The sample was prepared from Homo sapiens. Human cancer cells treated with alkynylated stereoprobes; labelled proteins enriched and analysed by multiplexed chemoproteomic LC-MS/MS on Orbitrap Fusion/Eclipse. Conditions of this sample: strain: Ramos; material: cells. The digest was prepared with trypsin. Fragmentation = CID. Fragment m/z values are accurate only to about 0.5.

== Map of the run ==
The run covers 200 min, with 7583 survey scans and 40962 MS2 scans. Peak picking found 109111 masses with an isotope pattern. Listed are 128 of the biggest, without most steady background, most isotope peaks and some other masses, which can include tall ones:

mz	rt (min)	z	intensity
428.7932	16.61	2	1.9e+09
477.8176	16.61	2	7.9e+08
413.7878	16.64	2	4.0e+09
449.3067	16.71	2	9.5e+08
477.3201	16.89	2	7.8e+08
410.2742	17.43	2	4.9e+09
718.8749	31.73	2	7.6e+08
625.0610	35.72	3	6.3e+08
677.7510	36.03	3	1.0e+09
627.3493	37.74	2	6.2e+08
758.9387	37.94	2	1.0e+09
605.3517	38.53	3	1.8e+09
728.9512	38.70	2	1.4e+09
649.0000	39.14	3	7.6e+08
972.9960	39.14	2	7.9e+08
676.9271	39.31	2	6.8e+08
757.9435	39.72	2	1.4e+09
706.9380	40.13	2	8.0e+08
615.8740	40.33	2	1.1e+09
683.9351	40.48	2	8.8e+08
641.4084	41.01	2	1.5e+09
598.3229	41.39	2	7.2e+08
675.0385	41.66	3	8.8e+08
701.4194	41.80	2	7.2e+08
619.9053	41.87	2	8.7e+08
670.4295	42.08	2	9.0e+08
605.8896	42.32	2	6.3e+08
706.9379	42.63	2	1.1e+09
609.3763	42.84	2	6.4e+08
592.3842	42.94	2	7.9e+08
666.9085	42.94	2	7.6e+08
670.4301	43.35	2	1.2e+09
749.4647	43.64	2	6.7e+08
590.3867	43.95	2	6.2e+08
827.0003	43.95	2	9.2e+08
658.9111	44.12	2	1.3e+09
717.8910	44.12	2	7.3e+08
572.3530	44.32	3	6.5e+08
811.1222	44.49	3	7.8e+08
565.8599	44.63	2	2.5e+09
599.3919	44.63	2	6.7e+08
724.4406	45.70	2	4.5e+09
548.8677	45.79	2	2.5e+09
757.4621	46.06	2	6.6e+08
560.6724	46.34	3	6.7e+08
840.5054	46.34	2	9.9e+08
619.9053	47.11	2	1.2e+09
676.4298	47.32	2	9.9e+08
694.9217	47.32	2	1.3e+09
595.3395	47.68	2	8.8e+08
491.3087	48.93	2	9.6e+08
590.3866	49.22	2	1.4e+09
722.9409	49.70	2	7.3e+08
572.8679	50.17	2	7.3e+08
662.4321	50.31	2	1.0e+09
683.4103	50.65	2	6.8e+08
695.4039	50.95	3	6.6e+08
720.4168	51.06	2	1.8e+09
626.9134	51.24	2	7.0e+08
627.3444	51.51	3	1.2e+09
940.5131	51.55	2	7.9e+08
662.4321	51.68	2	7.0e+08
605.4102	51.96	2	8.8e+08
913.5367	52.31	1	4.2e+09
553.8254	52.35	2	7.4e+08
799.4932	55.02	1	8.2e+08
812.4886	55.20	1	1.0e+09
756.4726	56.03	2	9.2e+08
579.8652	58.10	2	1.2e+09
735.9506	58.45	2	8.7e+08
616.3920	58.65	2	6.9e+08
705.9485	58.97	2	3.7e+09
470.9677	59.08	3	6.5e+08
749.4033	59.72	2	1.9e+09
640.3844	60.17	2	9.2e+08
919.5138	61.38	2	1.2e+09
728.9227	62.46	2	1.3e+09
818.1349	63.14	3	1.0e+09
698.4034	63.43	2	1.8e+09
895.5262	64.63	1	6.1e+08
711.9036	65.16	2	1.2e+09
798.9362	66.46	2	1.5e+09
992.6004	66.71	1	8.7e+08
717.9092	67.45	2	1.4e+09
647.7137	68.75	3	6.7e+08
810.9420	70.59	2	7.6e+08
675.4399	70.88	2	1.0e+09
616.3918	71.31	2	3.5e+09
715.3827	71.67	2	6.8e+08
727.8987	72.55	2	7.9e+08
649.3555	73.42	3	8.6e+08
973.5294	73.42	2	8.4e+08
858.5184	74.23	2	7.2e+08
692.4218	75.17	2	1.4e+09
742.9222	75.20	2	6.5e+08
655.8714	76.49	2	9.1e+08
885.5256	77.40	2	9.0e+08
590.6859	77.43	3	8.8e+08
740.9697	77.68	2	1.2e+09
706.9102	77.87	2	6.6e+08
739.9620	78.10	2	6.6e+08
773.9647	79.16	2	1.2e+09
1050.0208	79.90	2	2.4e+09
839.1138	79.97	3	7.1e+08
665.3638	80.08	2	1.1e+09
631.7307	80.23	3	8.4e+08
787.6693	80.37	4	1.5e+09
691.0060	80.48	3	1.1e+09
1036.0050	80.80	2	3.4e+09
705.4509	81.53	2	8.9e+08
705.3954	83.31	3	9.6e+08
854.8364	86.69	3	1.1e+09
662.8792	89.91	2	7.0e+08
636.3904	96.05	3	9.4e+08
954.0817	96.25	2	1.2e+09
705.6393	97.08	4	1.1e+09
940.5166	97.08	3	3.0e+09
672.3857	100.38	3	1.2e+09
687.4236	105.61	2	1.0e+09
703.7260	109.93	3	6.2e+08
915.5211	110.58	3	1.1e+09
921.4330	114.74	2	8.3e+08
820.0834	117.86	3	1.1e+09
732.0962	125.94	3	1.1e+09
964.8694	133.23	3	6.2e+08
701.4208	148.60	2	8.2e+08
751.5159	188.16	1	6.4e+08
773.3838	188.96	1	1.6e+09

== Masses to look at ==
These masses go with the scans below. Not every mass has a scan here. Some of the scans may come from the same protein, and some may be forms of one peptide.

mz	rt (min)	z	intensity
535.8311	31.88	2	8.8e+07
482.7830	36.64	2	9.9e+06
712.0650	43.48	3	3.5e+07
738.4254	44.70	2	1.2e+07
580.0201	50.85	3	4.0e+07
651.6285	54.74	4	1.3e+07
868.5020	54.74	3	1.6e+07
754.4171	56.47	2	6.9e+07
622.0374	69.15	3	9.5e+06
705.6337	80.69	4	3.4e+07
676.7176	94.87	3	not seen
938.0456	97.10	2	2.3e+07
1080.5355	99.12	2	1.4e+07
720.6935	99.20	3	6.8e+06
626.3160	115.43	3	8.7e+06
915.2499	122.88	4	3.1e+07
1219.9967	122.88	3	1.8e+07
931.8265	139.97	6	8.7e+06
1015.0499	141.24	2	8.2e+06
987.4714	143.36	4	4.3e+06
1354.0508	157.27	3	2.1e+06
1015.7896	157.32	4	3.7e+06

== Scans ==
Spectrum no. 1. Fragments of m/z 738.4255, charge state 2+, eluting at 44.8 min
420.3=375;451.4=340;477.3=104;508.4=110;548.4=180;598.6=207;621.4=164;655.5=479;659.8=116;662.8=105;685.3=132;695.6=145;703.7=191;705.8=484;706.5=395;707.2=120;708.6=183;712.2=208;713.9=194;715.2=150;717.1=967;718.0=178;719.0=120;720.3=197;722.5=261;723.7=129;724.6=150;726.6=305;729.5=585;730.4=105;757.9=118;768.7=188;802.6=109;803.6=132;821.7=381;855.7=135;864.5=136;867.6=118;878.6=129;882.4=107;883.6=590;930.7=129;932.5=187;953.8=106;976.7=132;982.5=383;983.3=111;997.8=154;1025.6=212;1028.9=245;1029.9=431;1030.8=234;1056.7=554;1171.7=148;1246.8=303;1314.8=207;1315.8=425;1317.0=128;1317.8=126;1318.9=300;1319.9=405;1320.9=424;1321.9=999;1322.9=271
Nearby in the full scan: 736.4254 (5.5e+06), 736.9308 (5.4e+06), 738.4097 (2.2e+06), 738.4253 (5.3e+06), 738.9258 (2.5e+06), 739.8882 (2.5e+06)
Ion assignments: 451.4 y1 +K[TMTpro], 598.6 y2 +F, 655.5 y3 +G, 768.7 y4 +L, 855.7 y5 +S, 1056.7 y8 +GGS, 420.3 b1 +[TMTpro]-D, 477.3 b2 +G, 621.4 b4 +GS, 708.6 b5 +S, 878.6 b7 +LG, 1025.6 b8 +F, 803.6 b6-18, 729.5 precursor-18(2+)
Top candidate: [TMTpro]-DGGSSLGFK[TMTpro] [high, 99%]
From: Insulin receptor (INSR, P06213)

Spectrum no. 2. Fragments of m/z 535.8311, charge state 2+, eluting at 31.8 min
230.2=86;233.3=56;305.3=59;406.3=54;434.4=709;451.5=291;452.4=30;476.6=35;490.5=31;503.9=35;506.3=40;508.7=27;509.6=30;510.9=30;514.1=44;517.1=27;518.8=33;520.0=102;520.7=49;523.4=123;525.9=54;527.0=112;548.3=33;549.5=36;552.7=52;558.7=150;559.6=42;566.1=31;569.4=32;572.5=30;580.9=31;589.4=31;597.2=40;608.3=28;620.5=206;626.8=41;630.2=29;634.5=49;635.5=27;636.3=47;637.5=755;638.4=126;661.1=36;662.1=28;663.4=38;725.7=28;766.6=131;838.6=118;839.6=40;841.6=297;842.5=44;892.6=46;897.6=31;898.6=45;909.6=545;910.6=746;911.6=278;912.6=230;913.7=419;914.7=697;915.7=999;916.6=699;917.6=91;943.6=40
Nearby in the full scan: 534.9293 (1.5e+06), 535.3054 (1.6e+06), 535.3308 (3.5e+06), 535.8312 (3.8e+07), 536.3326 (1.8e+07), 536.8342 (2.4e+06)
Ion assignments: 527.0 precursor-18(2+)
Top candidate: [TMTpro]-GAHLRGR [very low, 30%]
From: RNA binding protein fox-1 homolog 1 (RBFOX1, Q9NWB1) (or a close relative), if the peptide is right

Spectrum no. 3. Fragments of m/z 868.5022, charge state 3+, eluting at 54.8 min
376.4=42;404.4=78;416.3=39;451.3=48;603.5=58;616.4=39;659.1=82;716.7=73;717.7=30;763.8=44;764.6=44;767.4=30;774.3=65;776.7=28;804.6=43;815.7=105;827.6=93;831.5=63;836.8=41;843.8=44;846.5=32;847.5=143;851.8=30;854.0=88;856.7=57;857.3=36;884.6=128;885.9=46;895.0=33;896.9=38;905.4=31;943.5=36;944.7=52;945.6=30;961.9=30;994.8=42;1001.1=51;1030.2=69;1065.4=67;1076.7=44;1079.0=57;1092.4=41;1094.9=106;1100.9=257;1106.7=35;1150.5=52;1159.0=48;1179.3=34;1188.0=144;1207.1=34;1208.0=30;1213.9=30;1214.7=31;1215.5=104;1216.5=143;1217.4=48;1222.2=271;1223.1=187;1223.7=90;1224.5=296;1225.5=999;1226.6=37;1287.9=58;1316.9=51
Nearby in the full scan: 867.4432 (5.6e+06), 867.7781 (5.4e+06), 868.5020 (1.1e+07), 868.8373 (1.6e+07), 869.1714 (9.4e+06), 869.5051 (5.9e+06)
Ion assignments: 416.3 y3 +QLR, 616.4 y5 +AE, 827.6 y7 +PN, 884.6 y8 +G, 1316.9 y9 +K[TMTpro], 659.1 y9(2+), 774.3 y11(2+) +TE, 944.7 y14(2+) +VQN, 1001.1 y15(2+) +L, 1065.4 y17(2+) +GA, 1100.9 y18(2+) +A, 404.4 b1 +[TMTpro]-V, 603.5 b4 +AGA, 716.7 b5 +L, 815.7 b6 +V, 1287.9 b10, 994.8 b14(2+), 1030.2 b15(2+) +A, 1094.9 b16(2+) +E, 1215.5 b18(2+) +QL, 376.4 a1, 717.7 b5+i
Top candidate: [TMTpro]-VAGALVQNTEK[TMTpro]GPNAEQLR [high, 99%]
From: Serine/threonine-protein phosphatase 6 regulatory subunit 1 (PPP6R1, Q9UPN7)

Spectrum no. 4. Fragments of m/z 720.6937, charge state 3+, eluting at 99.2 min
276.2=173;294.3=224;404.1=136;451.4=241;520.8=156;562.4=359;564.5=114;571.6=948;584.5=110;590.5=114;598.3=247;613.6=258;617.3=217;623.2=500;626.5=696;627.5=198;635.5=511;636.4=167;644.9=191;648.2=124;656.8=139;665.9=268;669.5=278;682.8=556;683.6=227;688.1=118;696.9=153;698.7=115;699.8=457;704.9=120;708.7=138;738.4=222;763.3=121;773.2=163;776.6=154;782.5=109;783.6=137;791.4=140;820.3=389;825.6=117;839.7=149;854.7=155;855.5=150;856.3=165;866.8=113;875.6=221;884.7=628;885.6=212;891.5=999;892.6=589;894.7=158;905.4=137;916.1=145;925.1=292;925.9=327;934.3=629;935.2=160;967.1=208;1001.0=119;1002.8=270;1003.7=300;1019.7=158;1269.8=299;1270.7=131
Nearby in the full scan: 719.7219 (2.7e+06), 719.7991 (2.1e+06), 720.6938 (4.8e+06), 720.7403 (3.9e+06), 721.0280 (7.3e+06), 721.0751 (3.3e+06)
Ion assignments: 294.3 y2 +QF, 891.5 y8, 1019.7 y9 +Q, 738.4 b5, 825.6 b6 +S, 571.6 b9(2+) +SQT, 1269.8 b10 +Q, 635.5 b10(2+), 763.3 b13(2+) +PGT, 791.4 b14(2+) +G, 884.7 b15(2+) +W, 934.3 b16(2+) +V, 626.5 b10-18(2+), 782.5 b14-18(2+), 875.6 b15-18(2+), 925.1 b16-18(2+), 562.4 b9-18(2+) or y4-17, 892.6 y8+i, 1270.7 b10+i
Top candidate: [TMTpro]-STGSTSSQTQPGTGWVQF [fairly high, 90%]
From: Adaptin ear-binding coat-associated protein 2 (NECAP2, Q9NVZ3)

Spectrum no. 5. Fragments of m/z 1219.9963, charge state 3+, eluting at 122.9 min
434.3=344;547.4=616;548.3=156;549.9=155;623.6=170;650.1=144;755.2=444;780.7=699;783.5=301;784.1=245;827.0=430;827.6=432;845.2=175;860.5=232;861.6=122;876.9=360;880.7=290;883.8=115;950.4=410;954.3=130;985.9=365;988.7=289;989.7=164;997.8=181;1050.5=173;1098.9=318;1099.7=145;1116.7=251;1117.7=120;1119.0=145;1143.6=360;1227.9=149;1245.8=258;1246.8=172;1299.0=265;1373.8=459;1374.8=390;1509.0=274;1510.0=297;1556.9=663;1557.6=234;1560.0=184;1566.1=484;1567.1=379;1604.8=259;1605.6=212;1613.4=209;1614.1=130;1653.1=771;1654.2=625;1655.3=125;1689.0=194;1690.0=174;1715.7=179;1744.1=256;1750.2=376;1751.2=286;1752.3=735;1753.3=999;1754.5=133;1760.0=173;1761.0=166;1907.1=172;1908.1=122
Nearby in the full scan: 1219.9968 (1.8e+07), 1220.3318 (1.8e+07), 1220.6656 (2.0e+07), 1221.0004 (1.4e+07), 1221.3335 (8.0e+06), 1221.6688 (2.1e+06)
Ion assignments: 883.8 y2 +K[TMTpro]K[TMTpro], 997.8 y3 +N, 1098.9 y4 +T, 1227.9 y5 +E, 1299.0 y6 +A, 650.1 y6(2+), 1509.0 y8 +PL, 755.2 y8(2+), 1566.1 y9 +G, 1653.1 y10 +S, 1752.3 y11 +V, 876.9 y11(2+), 950.4 y12(2+) +F, 985.9 y13(2+) +A, 1050.5 y14(2+) +E, 1143.6 y15(2+) +W, 1613.4 y23(2+), 434.3 b1 +[TMTpro]-E, 547.4 b2 +L, 860.5 b5 +PSE, 988.7 b6 +Q, 1116.7 b7 +Q, 1245.8 b8 +E, 623.6 b8(2+), 1373.8 b9 +Q, 1560.0 b10 +W, 780.7 b10(2+), 1689.0 b11 +E, 845.2 b11(2+), 1760.0 b12 +A, 880.7 b12(2+), 1907.1 b13 +F, 954.3 b13(2+), 549.9 y4(2+) or b7-18(2+), 548.3 b2+i, 861.6 b5+i, 989.7 b6+i, 1099.7 y4+i, 1117.7 b7+i, 1246.8 b8+i, 1374.8 b9+i, 1510.0 y8+i, 1567.1 y9+i, 1654.2 y10+i, 1690.0 b11+i, 1761.0 b12+i, 1908.1 b13+i
Top candidate: [TMTpro]-ELPSEQQEQWEAFVSGPLAETNK[TMTpro]K[TMTpro] [high, 99%]
From: Serine/threonine-protein phosphatase 6 regulatory subunit 1 (PPP6R1, Q9UPN7)

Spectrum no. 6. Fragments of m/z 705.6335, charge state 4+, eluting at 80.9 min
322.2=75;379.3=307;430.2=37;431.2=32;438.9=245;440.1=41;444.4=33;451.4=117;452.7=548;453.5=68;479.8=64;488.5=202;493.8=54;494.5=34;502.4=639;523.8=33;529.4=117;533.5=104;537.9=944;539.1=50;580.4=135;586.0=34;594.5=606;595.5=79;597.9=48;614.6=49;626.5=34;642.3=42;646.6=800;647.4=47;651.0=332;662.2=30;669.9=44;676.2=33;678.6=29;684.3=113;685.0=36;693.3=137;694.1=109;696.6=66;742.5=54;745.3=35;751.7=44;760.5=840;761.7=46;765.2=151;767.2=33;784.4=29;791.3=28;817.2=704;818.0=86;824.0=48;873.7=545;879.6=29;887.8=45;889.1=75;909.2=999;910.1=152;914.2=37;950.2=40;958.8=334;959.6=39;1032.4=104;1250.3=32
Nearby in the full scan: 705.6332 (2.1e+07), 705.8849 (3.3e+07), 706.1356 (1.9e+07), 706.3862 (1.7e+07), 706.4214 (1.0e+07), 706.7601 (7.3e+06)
Ion assignments: 451.4 y1 +K[TMTpro], 614.6 y2 +Y, 742.5 y3 +Q, 879.6 y4 +H, 533.5 y6(2+) +GE, 597.9 y7(2+) +E, 646.6 y8(2+) +P, 760.5 y10(2+) +DL, 817.2 y11(2+) +L, 873.7 y12(2+) +I, 909.2 y13(2+) +A, 958.8 y14(2+) +V, 1032.4 y15(2+) +F, 529.4 b2 +[TMTpro]-SH, 322.2 b3(2+) +N, 379.3 b4(2+) +N, 452.7 b5(2+) +F, 502.4 b6(2+) +V, 537.9 b7(2+) +A, 594.5 b8(2+) +I, 651.0 b9(2+) +L, 765.2 b11(2+) +DL, 693.3 b16(3+)
Top candidate: [TMTpro]-SHNNFVAILDLPEGEHQYK[TMTpro] [high, 99%]
From: 5'-AMP-activated protein kinase subunit beta-1 (PRKAB1, Q9Y478)

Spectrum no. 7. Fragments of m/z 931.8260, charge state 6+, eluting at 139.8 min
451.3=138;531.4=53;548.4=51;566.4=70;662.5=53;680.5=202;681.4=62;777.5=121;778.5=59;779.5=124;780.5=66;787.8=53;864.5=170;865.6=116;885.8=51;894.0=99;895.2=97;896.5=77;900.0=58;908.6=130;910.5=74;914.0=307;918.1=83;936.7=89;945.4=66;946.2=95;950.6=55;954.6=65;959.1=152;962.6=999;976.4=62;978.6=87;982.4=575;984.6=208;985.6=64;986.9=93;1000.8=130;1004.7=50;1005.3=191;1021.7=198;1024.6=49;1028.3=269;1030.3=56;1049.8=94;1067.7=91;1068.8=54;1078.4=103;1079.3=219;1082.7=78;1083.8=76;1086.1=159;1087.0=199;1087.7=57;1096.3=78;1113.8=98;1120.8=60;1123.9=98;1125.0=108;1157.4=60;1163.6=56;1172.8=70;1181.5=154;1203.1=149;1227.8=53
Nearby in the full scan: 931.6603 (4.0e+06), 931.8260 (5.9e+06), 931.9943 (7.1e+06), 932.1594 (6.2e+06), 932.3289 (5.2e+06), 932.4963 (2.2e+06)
Ion assignments: 451.3 y1 +K[TMTpro], 566.4 y2 +D, 680.5 y3 +N, 779.5 y4 +V, 908.6 y5 +E, 1021.7 y6 +L, 1024.6 y14(2+), 946.2 y18(3+), 1113.8 y20(3+) +K[TMTpro]A, 531.4 b2 +[TMTpro]-IL, 662.5 b3 +M, 777.5 b4 +D, 864.5 b5 +S, 1067.7 b16(2+), 894.0 b18(3+) +IK[TMTpro], 548.4 y2-18, 1004.7 y6-17, 681.4 y3+i, 778.5 b4+i, 780.5 y4+i, 865.6 b5+i
Top candidate: [TMTpro]-ILMDSPEDADLFHSEEIK[TMTpro]APEK[TMTpro]EEFLAWQHDLEVNDK[TMTpro] with an M+1 precursor [fairly high, 85%]
From: 5'-AMP-activated protein kinase subunit beta-1 (PRKAB1, Q9Y478)

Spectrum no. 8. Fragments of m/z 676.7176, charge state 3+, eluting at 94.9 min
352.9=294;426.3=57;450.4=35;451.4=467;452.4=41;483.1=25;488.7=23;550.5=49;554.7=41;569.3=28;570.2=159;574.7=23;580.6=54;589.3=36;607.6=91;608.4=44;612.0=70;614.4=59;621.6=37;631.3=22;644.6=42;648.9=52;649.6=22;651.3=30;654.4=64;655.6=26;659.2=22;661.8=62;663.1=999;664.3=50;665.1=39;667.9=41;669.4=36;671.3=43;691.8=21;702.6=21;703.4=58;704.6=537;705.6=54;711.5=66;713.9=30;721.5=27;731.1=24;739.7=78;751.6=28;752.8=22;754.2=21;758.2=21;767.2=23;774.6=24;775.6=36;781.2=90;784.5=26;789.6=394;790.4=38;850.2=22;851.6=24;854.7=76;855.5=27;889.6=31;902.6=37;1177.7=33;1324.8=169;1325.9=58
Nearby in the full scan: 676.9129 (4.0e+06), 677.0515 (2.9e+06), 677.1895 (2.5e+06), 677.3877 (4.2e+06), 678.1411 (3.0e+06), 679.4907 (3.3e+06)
Ion assignments: 451.4 y1 +K[TMTpro], 550.5 y2 +V, 607.6 y3 +G, 704.6 y4 +P, 352.9 y4(2+), 851.6 y5 +F, 570.2 y8(2+) +SSN, 774.6 b4, 889.6 b5 +D, 1177.7 b8 +SSN, 1324.8 b9 +F, 663.1 b9(2+), 711.5 b10(2+) +P, 789.6 b12(2+) +GV, 452.4 y1+i, 705.6 y4+i, 1325.9 b9+i
Top candidate: [TMTpro]-ELNLDSSNFPGVK[TMTpro] [high, 99%]
From: Adenomatous polyposis coli protein (APC, P25054)

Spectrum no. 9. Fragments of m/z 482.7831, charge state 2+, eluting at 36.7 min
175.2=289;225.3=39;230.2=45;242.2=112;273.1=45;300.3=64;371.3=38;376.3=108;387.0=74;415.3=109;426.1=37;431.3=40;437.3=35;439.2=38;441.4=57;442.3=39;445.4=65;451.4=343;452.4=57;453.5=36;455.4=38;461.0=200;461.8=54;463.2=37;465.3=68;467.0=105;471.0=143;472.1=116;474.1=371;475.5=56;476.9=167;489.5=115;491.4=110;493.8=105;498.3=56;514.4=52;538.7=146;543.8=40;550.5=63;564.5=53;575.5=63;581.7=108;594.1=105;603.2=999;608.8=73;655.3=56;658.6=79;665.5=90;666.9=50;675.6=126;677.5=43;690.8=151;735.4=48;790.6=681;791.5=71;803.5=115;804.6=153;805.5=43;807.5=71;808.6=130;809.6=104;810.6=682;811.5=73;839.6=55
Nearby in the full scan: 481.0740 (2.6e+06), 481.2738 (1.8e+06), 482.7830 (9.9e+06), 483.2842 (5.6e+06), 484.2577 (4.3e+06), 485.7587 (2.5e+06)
Ion assignments: nothing assigned
Top candidate: no confident match

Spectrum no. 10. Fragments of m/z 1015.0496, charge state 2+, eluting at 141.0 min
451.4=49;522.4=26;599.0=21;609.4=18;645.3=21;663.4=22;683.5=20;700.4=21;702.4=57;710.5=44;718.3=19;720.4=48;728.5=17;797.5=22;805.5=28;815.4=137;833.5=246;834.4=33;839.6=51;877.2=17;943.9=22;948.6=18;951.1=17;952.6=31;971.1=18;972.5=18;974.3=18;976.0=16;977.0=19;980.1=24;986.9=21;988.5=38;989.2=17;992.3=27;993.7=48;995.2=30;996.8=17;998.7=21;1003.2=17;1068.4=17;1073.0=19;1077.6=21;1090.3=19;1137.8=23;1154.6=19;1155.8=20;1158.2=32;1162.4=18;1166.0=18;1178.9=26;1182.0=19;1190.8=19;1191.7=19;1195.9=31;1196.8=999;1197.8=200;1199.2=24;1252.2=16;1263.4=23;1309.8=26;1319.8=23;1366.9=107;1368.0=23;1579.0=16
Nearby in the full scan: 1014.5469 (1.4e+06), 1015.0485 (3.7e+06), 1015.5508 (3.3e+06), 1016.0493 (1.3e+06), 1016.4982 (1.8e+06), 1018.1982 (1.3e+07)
Ion assignments: 451.4 y1 +K[TMTpro], 609.4 y3 +SA, 710.5 y4 +T, 839.6 y5 +E, 952.6 y6 +L, 1196.8 y8 +PF, 599.0 y8(2+), 1309.8 y9 +I, 1366.9 y10 +G, 663.4 b6, 720.4 b7 +G, 833.5 b8 +I, 1077.6 b10 +PF, 1319.8 b12 +LE, 645.3 b6-18, 702.4 b7-18, 815.4 b8-18, 805.5 a8, 834.4 b8+i, 1197.8 y8+i, 1368.0 y10+i
Top candidate: EFADSLGIPFLETSAK[TMTpro] [high, 99%]
From: Ras-related protein Rab-1A (RAB1A, P62820) (or a close relative)

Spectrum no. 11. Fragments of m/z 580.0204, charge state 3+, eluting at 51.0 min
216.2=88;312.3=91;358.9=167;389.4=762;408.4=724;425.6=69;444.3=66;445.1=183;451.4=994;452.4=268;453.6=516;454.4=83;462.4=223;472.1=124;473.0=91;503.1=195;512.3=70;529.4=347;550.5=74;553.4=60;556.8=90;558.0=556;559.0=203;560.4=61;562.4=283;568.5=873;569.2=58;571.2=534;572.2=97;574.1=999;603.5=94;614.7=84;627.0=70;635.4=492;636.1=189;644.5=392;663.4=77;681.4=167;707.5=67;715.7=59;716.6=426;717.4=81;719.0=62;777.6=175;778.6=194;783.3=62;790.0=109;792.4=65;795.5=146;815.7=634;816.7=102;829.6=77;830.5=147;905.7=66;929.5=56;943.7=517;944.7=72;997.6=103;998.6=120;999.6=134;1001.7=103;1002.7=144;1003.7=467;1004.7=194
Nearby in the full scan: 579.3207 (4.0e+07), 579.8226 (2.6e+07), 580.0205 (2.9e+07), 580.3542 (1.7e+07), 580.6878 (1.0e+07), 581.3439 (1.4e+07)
Against scan 3, this peptide measures about 865.45 Da lighter. The peaks in common include that scan's b4, b5 and b6. Shifted by that mass, divided by the ion's charge: scan 3's y9 to 451.4 (y1 here), y14(2+) to 512.3 (y6(2+) here), y15(2+) to 568.5 (y7(2+) here).
Ion assignments: 451.4 y1 +K[TMTpro], 681.4 y3 +TE, 795.5 y4 +N, 462.4 y5(2+) +Q, 512.3 y6(2+) +V, 568.5 y7(2+) +L, 603.5 b4, 716.6 b5 +L, 358.9 b5(2+), 815.7 b6 +V, 408.4 b6(2+), 943.7 b7 +Q, 529.4 b8(2+) +N, 644.5 b10(2+) +TE, 562.4 y2-18, 663.4 y3-18, 777.6 y4-18, 778.6 y4-17, 905.7 y5-18, 571.2 b9-18(2+), 635.4 b10-18(2+), 574.1 precursor-18(3+), 452.4 y1+i, 717.4 b5+i, 816.7 b6+i, 944.7 b7+i
Top candidate: [TMTpro]-VAGALVQNTEK[TMTpro] [high, 99%]
From: Serine/threonine-protein phosphatase 6 regulatory subunit 1 (PPP6R1, Q9UPN7)

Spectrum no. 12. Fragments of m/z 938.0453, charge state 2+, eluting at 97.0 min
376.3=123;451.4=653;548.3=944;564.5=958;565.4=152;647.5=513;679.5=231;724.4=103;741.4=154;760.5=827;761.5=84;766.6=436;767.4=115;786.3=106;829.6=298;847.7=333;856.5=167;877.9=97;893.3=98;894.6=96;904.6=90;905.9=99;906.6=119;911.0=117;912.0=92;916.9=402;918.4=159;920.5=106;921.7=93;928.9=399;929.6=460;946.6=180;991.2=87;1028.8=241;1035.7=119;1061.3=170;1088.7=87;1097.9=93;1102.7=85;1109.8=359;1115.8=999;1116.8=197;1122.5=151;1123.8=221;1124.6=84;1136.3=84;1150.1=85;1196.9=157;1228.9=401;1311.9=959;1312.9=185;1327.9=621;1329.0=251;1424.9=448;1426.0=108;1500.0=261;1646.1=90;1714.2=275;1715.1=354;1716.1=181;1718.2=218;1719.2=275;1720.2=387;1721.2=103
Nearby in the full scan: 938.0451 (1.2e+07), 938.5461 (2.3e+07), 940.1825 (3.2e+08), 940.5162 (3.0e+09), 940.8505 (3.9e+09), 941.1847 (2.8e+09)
Ion assignments: 451.4 y1 +K[TMTpro], 564.5 y2 +I, 679.5 y3 +D, 766.6 y4 +S, 1028.8 y6 +VY, 1115.8 y7 +S, 1228.9 y8 +I, 1327.9 y9 +V, 1500.0 y11 +GD, 376.3 b1 +[TMTpro]-A, 548.3 b3 +GD, 647.5 b4 +V, 760.5 b5 +I, 847.7 b6 +S, 946.6 b7 +V, 1109.8 b8 +Y, 1196.9 b9 +S, 1311.9 b10 +D, 1424.9 b11 +I, 829.6 b6-18, 928.9 precursor-18(2+), 565.4 y2+i, 761.5 b5+i, 767.4 y4+i, 1116.8 y7+i, 1312.9 b10+i, 1329.0 y9+i
Top candidate: [TMTpro]-AGDVISVYSDIK[TMTpro] [high, 99%]
From: tRNA (cytosine(72)-C(5))-methyltransferase NSUN6 (NSUN6, Q8TEA1)

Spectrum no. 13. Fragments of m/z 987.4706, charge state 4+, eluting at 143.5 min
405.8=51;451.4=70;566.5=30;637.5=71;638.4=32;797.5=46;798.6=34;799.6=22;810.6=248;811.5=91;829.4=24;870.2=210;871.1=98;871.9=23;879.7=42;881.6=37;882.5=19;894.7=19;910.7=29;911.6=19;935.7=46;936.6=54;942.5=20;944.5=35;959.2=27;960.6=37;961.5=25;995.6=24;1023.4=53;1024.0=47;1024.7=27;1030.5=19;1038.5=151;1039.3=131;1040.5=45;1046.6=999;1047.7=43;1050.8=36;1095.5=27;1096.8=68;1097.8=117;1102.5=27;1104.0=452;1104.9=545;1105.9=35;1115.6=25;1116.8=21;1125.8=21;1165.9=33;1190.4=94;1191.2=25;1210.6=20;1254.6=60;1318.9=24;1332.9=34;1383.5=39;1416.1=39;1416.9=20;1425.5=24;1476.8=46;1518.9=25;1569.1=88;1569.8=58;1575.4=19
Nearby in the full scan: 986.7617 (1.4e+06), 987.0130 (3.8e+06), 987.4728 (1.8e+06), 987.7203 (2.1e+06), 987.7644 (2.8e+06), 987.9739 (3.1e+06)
Ion assignments: 451.4 y1 +K[TMTpro], 566.5 y2 +D, 810.6 y4 +PF, 405.8 y4(2+), 881.6 y5 +A, 995.6 y6 +N, 1024.0 b15(2+), 1097.8 b16(2+) +F, 1190.4 b18(2+) +GE, 1254.6 b19(2+) +Q, 1476.8 b23(2+), 1569.1 b25(2+) +NA, 811.5 y4+i, 882.5 y5+i
Top candidate: [TMTpro]-MTSAFIDHFGFN[Deamidated]DEEFGEQEESVNAPFDK[TMTpro] [medium, 70%] / [TMTpro]-MTSAFIDHFGFNDEEFGEQEESVNAPFDK[TMTpro] with an M+1 precursor [very low, 10%] / [TMTpro]-MTSAFIDHFGFNDEEFGEQ[Deamidated]EESVNAPFDK[TMTpro] [very low, 5%]
From: Serine/threonine-protein phosphatase 6 regulatory subunit 1 (PPP6R1, Q9UPN7)

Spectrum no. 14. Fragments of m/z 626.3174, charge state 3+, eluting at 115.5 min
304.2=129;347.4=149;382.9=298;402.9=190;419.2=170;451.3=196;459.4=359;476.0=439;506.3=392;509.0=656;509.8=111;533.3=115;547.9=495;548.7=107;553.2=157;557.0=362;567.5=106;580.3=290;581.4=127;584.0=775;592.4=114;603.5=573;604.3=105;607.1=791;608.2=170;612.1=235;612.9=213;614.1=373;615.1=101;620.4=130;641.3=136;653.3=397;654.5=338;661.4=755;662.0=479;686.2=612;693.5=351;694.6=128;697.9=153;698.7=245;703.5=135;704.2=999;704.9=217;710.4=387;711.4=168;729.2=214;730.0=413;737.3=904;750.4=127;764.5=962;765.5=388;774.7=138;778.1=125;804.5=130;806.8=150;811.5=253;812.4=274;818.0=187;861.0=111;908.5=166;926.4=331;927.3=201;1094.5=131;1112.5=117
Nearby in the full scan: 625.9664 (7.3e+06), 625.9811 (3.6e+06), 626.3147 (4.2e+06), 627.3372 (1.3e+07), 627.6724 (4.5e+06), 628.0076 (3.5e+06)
Ion assignments: 304.2 y2 +ER, 419.2 y3 +D, 506.3 y4 +S, 653.3 y5 +F, 710.4 y6 +G, 811.5 y7 +T, 926.4 y8 +D, 1112.5 y9 +W, 557.0 y9(2+), 592.4 y10(2+) +A, 580.3 b3 +[TMTpro]-GAF, 693.5 b4 +L, 764.5 b5 +A, 533.3 b7(2+) +WD, 584.0 b8(2+) +T, 686.2 b10(2+) +GF, 603.5 b9-18(2+), 778.1 b12-18(2+), 581.4 b3+i, 694.6 b4+i, 711.4 y6+i, 765.5 b5+i, 927.3 y8+i
Top candidate: [TMTpro]-GAFLAWDTGFSDER with an M+1 precursor [high, 99%]
From: Cytoplasmic tRNA 2-thiolation protein 2 (CTU2, Q2VPK5)

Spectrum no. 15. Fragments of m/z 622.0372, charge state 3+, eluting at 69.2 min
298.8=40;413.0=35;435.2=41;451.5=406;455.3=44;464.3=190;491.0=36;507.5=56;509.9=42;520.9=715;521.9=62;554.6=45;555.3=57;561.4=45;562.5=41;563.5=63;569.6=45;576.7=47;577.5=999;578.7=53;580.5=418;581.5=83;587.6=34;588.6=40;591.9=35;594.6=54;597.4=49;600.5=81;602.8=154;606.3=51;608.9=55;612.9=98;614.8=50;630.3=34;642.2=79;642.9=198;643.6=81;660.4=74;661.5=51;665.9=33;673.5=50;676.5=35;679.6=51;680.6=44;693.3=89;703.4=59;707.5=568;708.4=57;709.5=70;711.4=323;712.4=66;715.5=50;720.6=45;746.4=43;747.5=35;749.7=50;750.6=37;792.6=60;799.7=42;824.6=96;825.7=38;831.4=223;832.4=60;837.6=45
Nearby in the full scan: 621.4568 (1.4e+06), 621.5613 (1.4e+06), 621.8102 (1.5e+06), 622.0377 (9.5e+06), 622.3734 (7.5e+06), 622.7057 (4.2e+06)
Ion assignments: 451.5 y1 +K[TMTpro], 580.5 y2 +E, 711.4 y3 +M, 824.6 y4 +L, 464.3 b6(2+), 520.9 b7(2+) +L, 577.5 b8(2+) +L, 642.9 b9(2+) +M, 707.5 b10(2+) +E, 581.5 y2+i, 712.4 y3+i, 825.7 y4+i
Top candidate: [TMTpro]-IHAETALLMEK[TMTpro] [high, 99%]
From: Ubiquitin carboxyl-terminal hydrolase 8 (USP8, P40818)

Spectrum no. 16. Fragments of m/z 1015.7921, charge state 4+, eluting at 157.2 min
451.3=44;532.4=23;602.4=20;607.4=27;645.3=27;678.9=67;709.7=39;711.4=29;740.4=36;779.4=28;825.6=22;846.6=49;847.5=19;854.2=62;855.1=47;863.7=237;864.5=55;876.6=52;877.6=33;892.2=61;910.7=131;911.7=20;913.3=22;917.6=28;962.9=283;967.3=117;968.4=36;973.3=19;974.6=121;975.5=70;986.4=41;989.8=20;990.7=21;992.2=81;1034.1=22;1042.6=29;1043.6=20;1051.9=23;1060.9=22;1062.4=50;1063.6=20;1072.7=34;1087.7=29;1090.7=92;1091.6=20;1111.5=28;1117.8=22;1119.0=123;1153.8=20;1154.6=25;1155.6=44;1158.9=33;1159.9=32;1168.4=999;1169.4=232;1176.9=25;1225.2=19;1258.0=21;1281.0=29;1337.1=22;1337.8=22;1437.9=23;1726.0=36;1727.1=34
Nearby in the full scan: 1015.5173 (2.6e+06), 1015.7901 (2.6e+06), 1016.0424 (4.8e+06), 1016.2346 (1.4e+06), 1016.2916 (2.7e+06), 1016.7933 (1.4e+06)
Ion assignments: 602.4 y5, 846.6 y7 +DE, 917.6 y8 +A, 974.6 y9 +G, 1087.7 y10 +L, 1726.0 y16, 863.7 y16(2+), 913.3 y17(2+) +V, 532.4 b3(2+) +[TMTpro]-YK[TMTpro]Y, 709.7 b7(2+), 854.2 b9(2+) +C[Carbamidomethyl]E, 910.7 b10(2+) +I, 967.3 b11(2+) +L, 1119.0 b14(2+) +TSD, 1168.4 b15(2+) +V, 1281.0 b17(2+) +PQ, 847.5 y7+i, 975.5 y9+i, 1727.1 y16+i
Top candidate: [TMTpro]-YK[TMTpro]YPSVAC[Carbamidomethyl]EILTSDVPQINDALGADESLLNR [high, 99%]
From: Serine/threonine-protein phosphatase 6 regulatory subunit 1 (PPP6R1, Q9UPN7)

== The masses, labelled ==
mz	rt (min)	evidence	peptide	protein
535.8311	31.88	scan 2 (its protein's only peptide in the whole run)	[TMTpro]-GAHLRGR (only a guess)	RBFOX1 (or a close relative), if the peptide is right (rests on one peptide)
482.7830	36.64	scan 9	not assigned	-
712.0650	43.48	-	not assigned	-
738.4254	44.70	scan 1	[TMTpro]-DGGSSLGFK[TMTpro]	INSR
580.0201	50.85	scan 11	[TMTpro]-VAGALVQNTEK[TMTpro]	PPP6R1
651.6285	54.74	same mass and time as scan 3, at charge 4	[TMTpro]-VAGALVQNTEK[TMTpro]GPNAEQLR	PPP6R1
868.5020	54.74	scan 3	[TMTpro]-VAGALVQNTEK[TMTpro]GPNAEQLR	PPP6R1
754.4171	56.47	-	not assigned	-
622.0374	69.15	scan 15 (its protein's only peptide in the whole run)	[TMTpro]-IHAETALLMEK[TMTpro]	USP8 (rests on one peptide)
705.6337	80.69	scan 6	[TMTpro]-SHNNFVAILDLPEGEHQYK[TMTpro]	PRKAB1
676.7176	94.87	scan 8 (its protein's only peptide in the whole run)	[TMTpro]-ELNLDSSNFPGVK[TMTpro]	APC (rests on one peptide)
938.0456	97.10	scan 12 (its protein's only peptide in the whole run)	[TMTpro]-AGDVISVYSDIK[TMTpro]	NSUN6 (rests on one peptide)
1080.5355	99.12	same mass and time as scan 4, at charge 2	[TMTpro]-STGSTSSQTQPGTGWVQF	NECAP2
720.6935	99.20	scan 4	[TMTpro]-STGSTSSQTQPGTGWVQF	NECAP2
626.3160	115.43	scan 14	[TMTpro]-GAFLAWDTGFSDER with an M+1 precursor	CTU2
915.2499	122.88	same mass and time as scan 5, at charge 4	[TMTpro]-ELPSEQQEQWEAFVSGPLAETNK[TMTpro]K[TMTpro]	PPP6R1
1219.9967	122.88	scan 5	[TMTpro]-ELPSEQQEQWEAFVSGPLAETNK[TMTpro]K[TMTpro]	PPP6R1
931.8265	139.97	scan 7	[TMTpro]-ILMDSPEDADLFHSEEIK[TMTpro]APEK[TMTpro]EEFLAWQHDLEVNDK[TMTpro] with an M+1 precursor	PRKAB1
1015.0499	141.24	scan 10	EFADSLGIPFLETSAK[TMTpro]	RAB1A (or a close relative)
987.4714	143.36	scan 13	[TMTpro]-MTSAFIDHFGFN[Deamidated]DEEFGEQEESVNAPFDK[TMTpro] (modification uncertain)	PPP6R1
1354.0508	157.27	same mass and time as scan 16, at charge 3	[TMTpro]-YK[TMTpro]YPSVAC[Carbamidomethyl]EILTSDVPQINDALGADESLLNR	PPP6R1
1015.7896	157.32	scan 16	[TMTpro]-YK[TMTpro]YPSVAC[Carbamidomethyl]EILTSDVPQINDALGADESLLNR	PPP6R1

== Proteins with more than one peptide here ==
- Scans 3, 5, 11, 13 and 16: 5 peptides of Serine/threonine-protein phosphatase 6 regulatory subunit 1 (PPP6R1, Q9UPN7). These scans cover residues 75-105, 470-488, 493-516 and 561-589 of its 881 residues.
- Scans 6 and 7: 2 peptides of 5'-AMP-activated protein kinase subunit beta-1 (PRKAB1, Q9Y478). These scans cover residues 36-72 and 108-126 of its 270 residues.